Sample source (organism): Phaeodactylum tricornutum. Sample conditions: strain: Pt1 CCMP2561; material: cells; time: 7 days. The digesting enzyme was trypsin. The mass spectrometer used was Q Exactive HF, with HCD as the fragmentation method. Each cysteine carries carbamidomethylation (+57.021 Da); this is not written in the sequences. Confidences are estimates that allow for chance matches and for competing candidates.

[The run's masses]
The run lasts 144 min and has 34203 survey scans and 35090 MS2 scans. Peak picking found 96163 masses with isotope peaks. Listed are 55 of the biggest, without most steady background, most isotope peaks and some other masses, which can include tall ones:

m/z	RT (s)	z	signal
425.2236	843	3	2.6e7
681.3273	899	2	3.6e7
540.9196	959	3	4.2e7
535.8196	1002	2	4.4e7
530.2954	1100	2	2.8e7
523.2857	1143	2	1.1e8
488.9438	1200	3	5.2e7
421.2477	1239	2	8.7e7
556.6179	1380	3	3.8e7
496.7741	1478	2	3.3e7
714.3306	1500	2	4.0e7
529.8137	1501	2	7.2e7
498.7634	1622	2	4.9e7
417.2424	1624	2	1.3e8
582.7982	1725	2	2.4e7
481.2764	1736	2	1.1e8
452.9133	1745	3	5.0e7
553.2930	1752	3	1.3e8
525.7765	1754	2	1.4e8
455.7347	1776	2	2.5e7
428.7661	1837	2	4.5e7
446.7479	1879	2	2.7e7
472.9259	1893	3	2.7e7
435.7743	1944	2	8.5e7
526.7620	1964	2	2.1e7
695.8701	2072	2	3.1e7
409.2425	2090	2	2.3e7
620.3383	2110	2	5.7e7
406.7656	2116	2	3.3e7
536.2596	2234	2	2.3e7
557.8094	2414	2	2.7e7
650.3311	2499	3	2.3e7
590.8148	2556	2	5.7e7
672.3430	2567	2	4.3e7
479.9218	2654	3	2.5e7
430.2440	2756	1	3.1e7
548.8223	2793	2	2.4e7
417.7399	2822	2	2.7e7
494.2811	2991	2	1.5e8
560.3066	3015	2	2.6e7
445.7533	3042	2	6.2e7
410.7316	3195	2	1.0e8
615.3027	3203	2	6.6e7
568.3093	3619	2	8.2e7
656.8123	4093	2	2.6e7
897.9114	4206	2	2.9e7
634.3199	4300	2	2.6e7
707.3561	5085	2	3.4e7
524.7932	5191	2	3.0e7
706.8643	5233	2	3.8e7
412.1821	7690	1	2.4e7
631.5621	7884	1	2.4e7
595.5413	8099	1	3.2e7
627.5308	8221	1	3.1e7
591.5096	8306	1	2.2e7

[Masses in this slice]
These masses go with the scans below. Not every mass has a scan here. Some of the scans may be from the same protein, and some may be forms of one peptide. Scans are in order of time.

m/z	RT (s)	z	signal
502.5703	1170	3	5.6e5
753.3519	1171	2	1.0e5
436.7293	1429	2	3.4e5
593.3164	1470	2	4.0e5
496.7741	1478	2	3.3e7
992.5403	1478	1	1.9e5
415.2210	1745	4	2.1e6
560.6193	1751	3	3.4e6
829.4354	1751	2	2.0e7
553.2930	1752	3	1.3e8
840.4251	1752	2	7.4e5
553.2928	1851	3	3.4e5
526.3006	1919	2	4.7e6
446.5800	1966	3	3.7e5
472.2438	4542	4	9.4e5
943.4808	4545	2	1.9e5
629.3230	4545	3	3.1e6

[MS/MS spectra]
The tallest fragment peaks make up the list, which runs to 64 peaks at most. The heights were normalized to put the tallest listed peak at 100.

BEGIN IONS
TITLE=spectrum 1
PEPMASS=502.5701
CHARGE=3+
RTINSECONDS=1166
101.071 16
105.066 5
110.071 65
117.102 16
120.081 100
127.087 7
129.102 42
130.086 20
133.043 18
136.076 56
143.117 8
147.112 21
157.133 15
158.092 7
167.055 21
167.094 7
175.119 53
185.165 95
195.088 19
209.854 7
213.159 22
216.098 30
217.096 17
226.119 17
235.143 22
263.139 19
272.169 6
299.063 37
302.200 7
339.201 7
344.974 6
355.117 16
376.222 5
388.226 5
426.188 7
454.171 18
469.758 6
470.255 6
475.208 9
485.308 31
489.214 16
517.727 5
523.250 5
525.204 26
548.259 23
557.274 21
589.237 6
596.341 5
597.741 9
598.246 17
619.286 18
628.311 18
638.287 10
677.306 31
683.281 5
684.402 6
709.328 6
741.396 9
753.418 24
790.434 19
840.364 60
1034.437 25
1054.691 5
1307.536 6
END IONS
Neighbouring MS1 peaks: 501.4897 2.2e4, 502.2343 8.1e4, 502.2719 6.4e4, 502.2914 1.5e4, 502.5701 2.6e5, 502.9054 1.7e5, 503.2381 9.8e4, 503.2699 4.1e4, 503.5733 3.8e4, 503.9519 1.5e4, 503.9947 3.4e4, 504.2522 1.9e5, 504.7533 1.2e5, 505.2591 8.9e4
ID: VIVCGHYECGGVR (99%)
Protein: Carbonic anhydrase (CA, Q945G8)
Peak labels: 110.07 is immonium H; 133.04 is immonium C(cam); 136.08 is immonium Y; 158.09 is y(1)-NH3; 175.12 is y(1); 185.17 is a(2); 213.16 is b(2); 355.12 is internal CGH; 388.23 is y(4); 489.21 is y(8)^2; 517.73 is y(9)^2; 548.26 is y(5); 597.74 is y(10)^2; 677.31 is y(6); 840.36 is y(7); 1034.44 is y(9)

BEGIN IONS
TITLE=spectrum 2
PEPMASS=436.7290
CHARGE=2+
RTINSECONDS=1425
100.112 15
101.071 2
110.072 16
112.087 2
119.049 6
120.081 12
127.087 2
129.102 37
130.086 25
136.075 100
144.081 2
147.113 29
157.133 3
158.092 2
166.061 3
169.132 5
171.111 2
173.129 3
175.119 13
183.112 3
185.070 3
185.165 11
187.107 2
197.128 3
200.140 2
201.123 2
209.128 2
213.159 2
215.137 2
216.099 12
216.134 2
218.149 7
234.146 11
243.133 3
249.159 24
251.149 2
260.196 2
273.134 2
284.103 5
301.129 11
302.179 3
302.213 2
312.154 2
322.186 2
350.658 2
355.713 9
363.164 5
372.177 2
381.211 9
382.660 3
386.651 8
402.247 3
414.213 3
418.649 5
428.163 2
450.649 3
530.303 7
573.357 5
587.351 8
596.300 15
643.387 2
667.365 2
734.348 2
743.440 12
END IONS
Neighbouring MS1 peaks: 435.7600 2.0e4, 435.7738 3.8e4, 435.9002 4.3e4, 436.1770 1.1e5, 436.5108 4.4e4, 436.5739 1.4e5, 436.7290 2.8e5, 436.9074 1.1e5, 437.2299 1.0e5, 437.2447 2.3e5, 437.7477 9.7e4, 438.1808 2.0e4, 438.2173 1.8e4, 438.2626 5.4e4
ID: YITNFSK (90%)
Protein: Small ribosomal subunit protein bS6c (rps6, A0T0L0)
Peak labels: 120.08 is immonium F; 129.10 is y(1)-H2O; 130.09 is y(1)-NH3; 136.08 is immonium Y; 147.11 is y(1); 197.13 is internal IT-H2O; 215.14 is internal IT; 216.10 is internal TN; 216.13 is y(2)-H2O; 234.15 is y(2); 249.16 is a(2); 363.16 is internal TNF; 381.21 is y(3); 596.30 is y(5)

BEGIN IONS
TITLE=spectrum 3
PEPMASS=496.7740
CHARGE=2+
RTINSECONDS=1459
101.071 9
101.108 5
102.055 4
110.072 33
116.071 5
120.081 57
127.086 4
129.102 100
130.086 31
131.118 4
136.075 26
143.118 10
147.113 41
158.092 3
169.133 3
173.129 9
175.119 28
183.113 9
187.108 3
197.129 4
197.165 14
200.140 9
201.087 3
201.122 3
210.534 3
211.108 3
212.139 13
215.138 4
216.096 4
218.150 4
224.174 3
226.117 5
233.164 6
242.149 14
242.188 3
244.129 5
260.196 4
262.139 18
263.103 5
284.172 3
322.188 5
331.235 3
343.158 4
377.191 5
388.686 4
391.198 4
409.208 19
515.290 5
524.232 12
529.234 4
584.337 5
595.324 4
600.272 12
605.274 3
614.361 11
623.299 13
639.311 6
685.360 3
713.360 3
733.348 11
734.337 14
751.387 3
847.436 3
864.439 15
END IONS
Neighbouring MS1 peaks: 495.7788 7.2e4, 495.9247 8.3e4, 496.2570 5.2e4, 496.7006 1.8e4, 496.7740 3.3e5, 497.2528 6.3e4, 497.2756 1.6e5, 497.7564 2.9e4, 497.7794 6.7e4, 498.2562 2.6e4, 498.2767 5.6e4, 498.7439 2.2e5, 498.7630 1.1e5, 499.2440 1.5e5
ID: KLQVDFDK (99%)
Protein: Carbonic anhydrase (CA, Q945G8)
Peak labels: 101.07 is immonium Q; 101.11 is a(1); 120.08 is immonium F; 129.10 is y(1)-H2O; 130.09 is y(1)-NH3; 147.11 is y(1); 224.17 is b(2)-H2O; 242.19 is b(2); 244.13 is y(2)-H2O; 262.14 is y(2); 343.16 is internal QVD; 391.20 is y(3)-H2O; 409.21 is y(3); 524.23 is y(4); 584.34 is b(5); 623.30 is y(5); 733.35 is y(6)-H2O; 734.34 is y(6)-NH3; 864.44 is y(7)

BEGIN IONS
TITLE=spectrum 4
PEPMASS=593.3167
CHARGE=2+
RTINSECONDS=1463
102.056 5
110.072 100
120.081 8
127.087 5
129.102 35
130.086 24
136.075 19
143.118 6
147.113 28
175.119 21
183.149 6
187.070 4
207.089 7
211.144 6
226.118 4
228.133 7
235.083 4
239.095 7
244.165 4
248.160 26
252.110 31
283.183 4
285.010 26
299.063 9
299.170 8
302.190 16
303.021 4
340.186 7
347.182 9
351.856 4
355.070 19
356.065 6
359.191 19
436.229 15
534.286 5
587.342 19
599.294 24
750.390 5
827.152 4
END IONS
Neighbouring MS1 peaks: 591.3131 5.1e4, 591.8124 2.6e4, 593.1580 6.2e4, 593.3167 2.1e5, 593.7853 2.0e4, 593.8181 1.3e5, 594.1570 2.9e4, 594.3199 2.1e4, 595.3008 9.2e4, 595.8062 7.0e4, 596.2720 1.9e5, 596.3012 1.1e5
ID: HNLAYPIETK (99%)
Protein: Small ribosomal subunit protein bS6c (rps6, A0T0L0)
Peak labels: 102.06 is immonium E; 110.07 is immonium H; 129.10 is y(1)-H2O; 130.09 is y(1)-NH3; 136.08 is immonium Y; 147.11 is y(1); 183.15 is internal PI-CO; 211.14 is internal PI; 228.13 is internal NL; 235.08 is b(2)-NH3; 248.16 is y(2); 252.11 is b(2); 299.17 is internal NLA; 340.19 is internal PIE; 347.18 is b(3)-H2O; 359.19 is y(3)-H2O; 436.23 is b(4); 587.34 is y(5); 599.29 is b(5)

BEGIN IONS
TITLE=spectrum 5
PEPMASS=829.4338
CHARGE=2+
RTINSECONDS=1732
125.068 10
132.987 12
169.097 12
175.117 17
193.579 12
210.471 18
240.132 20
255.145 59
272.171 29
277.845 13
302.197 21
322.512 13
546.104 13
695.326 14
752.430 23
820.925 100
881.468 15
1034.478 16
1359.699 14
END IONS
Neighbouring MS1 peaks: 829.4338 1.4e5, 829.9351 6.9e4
ID: RIESYQEGAPAAIPR (90%)
Protein: Carbonic anhydrase (CA, Q945G8)
Peak labels: 169.10 is internal AP; 175.12 is y(1); 240.13 is internal APA; 255.15 is y(2)-NH3; 272.17 is y(2); 752.43 is y(8); 820.93 is prec-NH3^2; 881.47 is y(9); 1034.48 is b(9)

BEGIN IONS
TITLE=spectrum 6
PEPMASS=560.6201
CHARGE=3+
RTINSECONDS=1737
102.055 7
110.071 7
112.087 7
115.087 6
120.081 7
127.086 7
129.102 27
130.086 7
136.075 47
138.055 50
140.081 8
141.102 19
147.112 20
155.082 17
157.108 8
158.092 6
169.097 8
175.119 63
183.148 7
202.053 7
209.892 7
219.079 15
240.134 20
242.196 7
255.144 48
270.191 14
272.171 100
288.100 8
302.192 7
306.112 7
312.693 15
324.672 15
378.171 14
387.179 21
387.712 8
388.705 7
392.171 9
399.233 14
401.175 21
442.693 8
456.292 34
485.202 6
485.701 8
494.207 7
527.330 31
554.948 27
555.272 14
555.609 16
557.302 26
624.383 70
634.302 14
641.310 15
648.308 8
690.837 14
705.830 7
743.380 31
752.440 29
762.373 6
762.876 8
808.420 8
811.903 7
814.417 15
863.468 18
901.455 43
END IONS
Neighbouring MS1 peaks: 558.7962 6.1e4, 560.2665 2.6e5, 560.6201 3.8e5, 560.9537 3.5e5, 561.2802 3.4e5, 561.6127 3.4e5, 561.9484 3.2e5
Against scan 5, the neutral mass is about 21.99 Da heavier. The peaks in common include scan 5's y(1), y(2) and y(8).
ID: RIESYQEGAPAAIPR plus a sodium ion in place of a proton (+21.982 Da), site not determined (90%)
Protein: Carbonic anhydrase (CA, Q945G8)
Peak labels: 102.06 is immonium E; 112.09 is immonium R-NH3; 127.09 is b(2)-NH3^2; 136.08 is immonium Y; 141.10 is internal AP-CO; 157.11 is y(1)-H2O; 158.09 is y(1)-NH3; 169.10 is internal AP; 175.12 is y(1); 240.13 is internal APA; 242.20 is a(2); 255.14 is y(2)-NH3; 270.19 is b(2); 272.17 is y(2); 312.69 is y(6)^2; 399.23 is b(3); 456.29 is y(4); 527.33 is y(5); 554.95 is prec-NH3^3; 624.38 is y(6); 641.31 is y(12)^2; 648.31 is b(12)^2; 705.83 is y(13)^2; 752.44 is y(8); 762.37 is y(14)^2; 762.88 is y(14)^2 iso1

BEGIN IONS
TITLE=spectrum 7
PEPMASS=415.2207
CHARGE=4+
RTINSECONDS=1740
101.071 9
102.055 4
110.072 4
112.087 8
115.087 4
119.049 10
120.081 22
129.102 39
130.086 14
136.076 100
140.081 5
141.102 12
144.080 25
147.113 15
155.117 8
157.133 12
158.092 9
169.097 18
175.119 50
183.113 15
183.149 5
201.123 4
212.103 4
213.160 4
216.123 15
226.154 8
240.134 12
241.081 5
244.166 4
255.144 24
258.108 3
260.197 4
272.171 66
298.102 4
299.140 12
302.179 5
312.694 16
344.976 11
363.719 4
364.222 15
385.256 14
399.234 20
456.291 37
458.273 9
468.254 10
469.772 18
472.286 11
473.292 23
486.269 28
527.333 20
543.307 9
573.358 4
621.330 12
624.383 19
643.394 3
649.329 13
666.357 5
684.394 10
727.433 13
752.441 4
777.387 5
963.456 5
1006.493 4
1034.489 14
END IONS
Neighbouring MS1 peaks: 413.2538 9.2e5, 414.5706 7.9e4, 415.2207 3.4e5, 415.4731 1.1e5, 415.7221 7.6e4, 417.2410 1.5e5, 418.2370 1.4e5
Same neutral mass as scan 5, in a different charge state and at about the same time. Recurring here: scan 5's b(9), y(1), y(2) and y(8).
ID: RIESYQEGAPAAIPR (99%)
Protein: Carbonic anhydrase (CA, Q945G8)
Peak labels: 101.07 is immonium Q; 102.06 is immonium E; 112.09 is immonium R-NH3; 136.08 is immonium Y; 141.10 is internal AP-CO; 158.09 is y(1)-NH3; 169.10 is internal AP; 175.12 is y(1); 240.13 is internal APA; 255.14 is y(2)-NH3; 258.11 is internal QE; 272.17 is y(2); 312.69 is y(6)^2; 385.26 is y(3); 399.23 is b(3); 456.29 is y(4); 458.27 is a(4); 468.25 is b(4)-H2O; 486.27 is b(4); 527.33 is y(5); 621.33 is a(5); 624.38 is y(6); 649.33 is b(5); 752.44 is y(8); 777.39 is b(6); 963.46 is b(8); 1006.49 is a(9); 1034.49 is b(9)

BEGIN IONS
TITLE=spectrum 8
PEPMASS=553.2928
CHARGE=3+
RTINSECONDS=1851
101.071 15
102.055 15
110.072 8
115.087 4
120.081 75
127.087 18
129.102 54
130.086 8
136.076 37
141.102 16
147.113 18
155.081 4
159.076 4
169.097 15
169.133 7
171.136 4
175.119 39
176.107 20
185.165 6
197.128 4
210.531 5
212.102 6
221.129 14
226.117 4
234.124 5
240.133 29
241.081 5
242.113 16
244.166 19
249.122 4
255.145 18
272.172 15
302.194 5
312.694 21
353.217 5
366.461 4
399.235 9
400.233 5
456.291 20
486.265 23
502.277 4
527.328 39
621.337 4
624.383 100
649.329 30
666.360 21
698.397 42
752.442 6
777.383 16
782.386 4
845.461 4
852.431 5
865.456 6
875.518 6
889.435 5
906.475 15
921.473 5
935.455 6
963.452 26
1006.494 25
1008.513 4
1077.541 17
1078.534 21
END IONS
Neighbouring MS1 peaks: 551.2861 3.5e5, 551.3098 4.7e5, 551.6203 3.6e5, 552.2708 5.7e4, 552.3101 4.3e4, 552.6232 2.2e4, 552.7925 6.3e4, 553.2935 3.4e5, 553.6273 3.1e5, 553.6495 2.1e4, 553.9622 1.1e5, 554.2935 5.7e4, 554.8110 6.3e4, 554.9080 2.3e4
Same neutral mass as scan 7, at another charge, but 2 min later. Shared peaks include that scan's b(8), y(1), y(2), y(4), y(5), y(6), y(6)^2 and y(8).
ID: RIESYQEGAPAAIPR (99%)
Protein: Carbonic anhydrase (CA, Q945G8)
Peak labels: 101.07 is immonium Q; 102.06 is immonium E; 127.09 is b(2)-NH3^2; 136.08 is immonium Y; 141.10 is internal AP-CO; 169.10 is internal AP; 175.12 is y(1); 226.12 is internal GAP; 240.13 is internal APA; 255.15 is y(2)-NH3; 272.17 is y(2); 312.69 is y(6)^2; 353.22 is internal PAAI; 399.24 is b(3); 456.29 is y(4); 486.27 is b(4); 527.33 is y(5); 621.34 is a(5); 624.38 is y(6); 649.33 is b(5); 752.44 is y(8); 777.38 is b(6); 935.46 is a(8); 963.45 is b(8)

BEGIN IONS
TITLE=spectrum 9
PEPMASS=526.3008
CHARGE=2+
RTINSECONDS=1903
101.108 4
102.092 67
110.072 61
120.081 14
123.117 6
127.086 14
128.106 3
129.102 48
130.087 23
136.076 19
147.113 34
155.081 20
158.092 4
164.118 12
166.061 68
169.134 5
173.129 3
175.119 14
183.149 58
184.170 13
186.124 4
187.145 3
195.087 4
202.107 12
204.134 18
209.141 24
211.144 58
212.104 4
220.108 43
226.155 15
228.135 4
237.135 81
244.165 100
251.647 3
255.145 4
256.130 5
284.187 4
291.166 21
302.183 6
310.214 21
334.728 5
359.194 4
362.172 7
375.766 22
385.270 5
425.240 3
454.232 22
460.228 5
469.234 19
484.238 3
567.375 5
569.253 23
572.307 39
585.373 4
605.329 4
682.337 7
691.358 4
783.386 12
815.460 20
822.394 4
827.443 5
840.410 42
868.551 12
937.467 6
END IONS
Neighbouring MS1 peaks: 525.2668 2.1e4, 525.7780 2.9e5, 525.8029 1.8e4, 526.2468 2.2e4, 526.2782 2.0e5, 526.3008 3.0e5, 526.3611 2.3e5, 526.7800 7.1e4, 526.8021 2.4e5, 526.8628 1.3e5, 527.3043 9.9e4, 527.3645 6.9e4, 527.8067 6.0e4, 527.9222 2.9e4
ID: VHPIVFDPK (99%)
Protein: Carbonic anhydrase (CA, Q945G8)
Peak labels: 101.11 is immonium K; 110.07 is immonium H; 120.08 is immonium F; 129.10 is y(1)-H2O; 130.09 is y(1)-NH3; 147.11 is y(1); 209.14 is a(2); 226.16 is y(2)-H2O; 237.14 is b(2); 244.17 is y(2); 310.21 is internal PIV; 359.19 is y(3); 362.17 is internal VFD; 572.31 is internal PIVFD; 605.33 is y(5); 815.46 is y(7)
Apparently also in the isolation window: LPGTIDYSGK, charge 2, m/z 525.78; its peaks: 204.13 is y(2); 211.14 is b(2); 291.17 is y(3); 454.23 is y(4); 569.25 is y(5); 682.34 is y(6); 783.39 is y(7); 840.41 is y(8); 937.47 is y(9)

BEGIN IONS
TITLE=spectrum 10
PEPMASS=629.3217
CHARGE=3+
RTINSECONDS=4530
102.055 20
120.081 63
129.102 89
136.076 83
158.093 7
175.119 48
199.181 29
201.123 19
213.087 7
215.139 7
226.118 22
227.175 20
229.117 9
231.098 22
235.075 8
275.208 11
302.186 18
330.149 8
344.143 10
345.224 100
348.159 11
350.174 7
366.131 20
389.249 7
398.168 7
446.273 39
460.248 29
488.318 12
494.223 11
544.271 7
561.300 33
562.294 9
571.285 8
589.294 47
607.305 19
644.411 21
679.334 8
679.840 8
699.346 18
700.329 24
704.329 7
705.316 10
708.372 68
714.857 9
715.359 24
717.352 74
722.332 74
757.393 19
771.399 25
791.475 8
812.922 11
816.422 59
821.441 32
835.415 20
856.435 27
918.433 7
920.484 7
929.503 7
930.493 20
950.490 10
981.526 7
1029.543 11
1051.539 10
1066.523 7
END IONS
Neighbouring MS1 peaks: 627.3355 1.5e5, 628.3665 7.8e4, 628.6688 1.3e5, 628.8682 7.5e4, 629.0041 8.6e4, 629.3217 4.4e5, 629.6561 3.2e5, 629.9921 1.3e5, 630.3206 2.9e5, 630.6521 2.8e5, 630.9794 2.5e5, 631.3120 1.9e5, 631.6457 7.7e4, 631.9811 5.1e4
ID: KSYDLDITEIFDGNKK (99%)
Protein: Carbonic anhydrase (CA, Q945G8)
Peak labels: 102.06 is immonium E; 120.08 is immonium F; 129.10 is y(1)-H2O; 136.08 is immonium Y; 275.21 is y(2); 344.14 is internal DLD; 366.13 is internal SYD; 389.25 is y(3); 446.27 is y(4); 494.22 is b(4); 544.27 is y(5)-NH3; 561.30 is y(5); 589.29 is b(5)-H2O; 607.31 is b(5); 704.33 is b(6)-H2O; 708.37 is y(6); 722.33 is b(6); 821.44 is y(7); 835.42 is b(7); 950.49 is y(8); 1051.54 is y(9)

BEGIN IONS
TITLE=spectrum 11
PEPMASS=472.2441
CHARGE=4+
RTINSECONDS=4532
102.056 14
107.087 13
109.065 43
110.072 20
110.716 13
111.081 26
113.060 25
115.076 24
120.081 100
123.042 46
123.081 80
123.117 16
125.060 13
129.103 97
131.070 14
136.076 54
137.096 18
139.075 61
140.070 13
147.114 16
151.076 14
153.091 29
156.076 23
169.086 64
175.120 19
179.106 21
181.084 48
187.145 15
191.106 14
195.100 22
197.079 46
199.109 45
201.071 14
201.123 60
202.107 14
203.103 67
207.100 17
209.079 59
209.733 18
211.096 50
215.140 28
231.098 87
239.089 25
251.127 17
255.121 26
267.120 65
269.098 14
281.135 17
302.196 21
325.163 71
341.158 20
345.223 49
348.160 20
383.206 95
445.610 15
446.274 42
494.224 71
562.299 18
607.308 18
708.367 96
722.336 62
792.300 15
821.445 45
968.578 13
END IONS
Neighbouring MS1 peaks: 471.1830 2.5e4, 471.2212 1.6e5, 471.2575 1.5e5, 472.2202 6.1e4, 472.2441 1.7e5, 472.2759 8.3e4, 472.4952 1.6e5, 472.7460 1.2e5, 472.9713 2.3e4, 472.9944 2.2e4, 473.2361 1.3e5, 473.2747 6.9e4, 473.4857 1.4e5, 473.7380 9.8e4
Same neutral mass as scan 10, at another charge and at about the same time. The peaks in common include that scan's b(4), b(5), b(6), y(4), y(6) and y(7).
ID: KSYDLDITEIFDGNKK (90%)
Protein: Carbonic anhydrase (CA, Q945G8)
Peak labels: 102.06 is immonium E; 120.08 is immonium F; 129.10 is y(1)-H2O; 136.08 is immonium Y; 147.11 is y(1); 199.11 is b(2)-NH3; 446.27 is y(4); 494.22 is b(4); 607.31 is b(5); 708.37 is y(6); 722.34 is b(6); 821.45 is y(7)

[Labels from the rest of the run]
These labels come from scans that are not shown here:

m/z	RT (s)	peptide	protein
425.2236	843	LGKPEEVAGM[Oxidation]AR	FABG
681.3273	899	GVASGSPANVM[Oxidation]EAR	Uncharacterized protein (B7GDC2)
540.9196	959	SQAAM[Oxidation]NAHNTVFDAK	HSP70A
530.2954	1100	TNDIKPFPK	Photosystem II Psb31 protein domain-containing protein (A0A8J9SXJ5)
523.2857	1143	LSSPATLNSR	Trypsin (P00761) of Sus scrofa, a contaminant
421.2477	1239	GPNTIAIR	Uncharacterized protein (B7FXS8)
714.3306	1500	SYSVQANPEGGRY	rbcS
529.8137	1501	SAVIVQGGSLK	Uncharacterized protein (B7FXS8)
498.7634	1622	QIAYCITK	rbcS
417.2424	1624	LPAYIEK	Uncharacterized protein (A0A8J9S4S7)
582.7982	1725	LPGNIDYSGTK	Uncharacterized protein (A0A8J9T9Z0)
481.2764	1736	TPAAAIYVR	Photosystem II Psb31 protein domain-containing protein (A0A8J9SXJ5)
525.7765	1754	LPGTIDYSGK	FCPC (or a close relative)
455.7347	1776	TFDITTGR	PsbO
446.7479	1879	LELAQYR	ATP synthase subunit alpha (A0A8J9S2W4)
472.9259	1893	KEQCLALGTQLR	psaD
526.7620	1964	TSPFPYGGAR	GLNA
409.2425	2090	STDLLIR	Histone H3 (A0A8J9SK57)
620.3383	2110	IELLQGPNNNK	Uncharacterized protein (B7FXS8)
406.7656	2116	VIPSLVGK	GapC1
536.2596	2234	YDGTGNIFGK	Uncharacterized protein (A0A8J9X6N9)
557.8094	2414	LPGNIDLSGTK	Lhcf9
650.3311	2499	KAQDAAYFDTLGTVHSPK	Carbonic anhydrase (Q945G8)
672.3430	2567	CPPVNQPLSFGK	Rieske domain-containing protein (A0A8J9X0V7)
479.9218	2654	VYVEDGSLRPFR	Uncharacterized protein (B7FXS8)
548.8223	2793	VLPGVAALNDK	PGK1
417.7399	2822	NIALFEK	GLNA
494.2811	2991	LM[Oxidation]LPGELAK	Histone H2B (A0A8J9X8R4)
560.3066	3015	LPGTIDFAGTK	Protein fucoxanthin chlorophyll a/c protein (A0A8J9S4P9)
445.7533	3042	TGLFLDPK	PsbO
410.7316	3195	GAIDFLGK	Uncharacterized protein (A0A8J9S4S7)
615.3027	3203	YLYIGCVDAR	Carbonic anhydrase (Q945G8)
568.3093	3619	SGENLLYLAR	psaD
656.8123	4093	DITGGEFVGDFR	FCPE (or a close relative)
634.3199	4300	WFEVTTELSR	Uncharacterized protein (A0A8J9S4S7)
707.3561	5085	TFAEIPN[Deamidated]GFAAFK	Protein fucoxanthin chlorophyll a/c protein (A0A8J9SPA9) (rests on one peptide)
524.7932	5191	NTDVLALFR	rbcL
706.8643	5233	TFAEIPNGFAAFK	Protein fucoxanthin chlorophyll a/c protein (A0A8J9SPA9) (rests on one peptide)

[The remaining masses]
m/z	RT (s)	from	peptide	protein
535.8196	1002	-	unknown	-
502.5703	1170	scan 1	VIVCGHYECGGVR	Carbonic anhydrase (Q945G8)
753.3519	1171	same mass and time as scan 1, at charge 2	VIVCGHYECGGVR	Carbonic anhydrase (Q945G8)
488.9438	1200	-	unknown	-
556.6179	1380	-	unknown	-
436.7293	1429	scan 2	YITNFSK	rps6
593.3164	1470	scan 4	HNLAYPIETK	rps6
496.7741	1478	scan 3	KLQVDFDK	Carbonic anhydrase (Q945G8)
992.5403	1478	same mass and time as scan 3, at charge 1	KLQVDFDK	Carbonic anhydrase (Q945G8)
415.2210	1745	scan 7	RIESYQEGAPAAIPR	Carbonic anhydrase (Q945G8)
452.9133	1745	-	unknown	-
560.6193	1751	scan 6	RIESYQEGAPAAIPR plus a sodium ion in place of a proton (+21.982 Da), site not determined	Carbonic anhydrase (Q945G8)
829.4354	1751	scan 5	RIESYQEGAPAAIPR	Carbonic anhydrase (Q945G8)
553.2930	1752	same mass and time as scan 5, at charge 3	RIESYQEGAPAAIPR	Carbonic anhydrase (Q945G8)
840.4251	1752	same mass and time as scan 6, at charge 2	RIESYQEGAPAAIPR with a sodium ion in place of a proton (+21.982 Da) (unlocalised)	Carbonic anhydrase (Q945G8)
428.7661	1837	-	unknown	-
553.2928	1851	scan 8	RIESYQEGAPAAIPR	Carbonic anhydrase (Q945G8)
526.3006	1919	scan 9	VHPIVFDPK	Carbonic anhydrase (Q945G8)
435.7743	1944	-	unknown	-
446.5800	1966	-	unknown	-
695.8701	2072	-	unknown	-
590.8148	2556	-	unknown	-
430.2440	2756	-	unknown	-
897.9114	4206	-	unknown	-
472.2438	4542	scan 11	KSYDLDITEIFDGNKK	Carbonic anhydrase (Q945G8)
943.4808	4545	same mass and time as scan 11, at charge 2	KSYDLDITEIFDGNKK	Carbonic anhydrase (Q945G8)
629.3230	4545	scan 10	KSYDLDITEIFDGNKK	Carbonic anhydrase (Q945G8)
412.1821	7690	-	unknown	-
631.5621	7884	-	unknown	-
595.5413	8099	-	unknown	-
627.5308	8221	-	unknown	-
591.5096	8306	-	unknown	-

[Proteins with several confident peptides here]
- Scans 1, 3, 5, 6, 7, 8, 9, 10 and 11: 5 peptides of Carbonic anhydrase (CA, Q945G8). These scans cover residues 53-68, 148-160, 225-248 and 254-261 of its 282 residues.
- Scans 2 and 4: 2 peptides of Small ribosomal subunit protein bS6c (rps6, A0T0L0). These scans cover residues 49-58 and 74-80 of its 98 residues.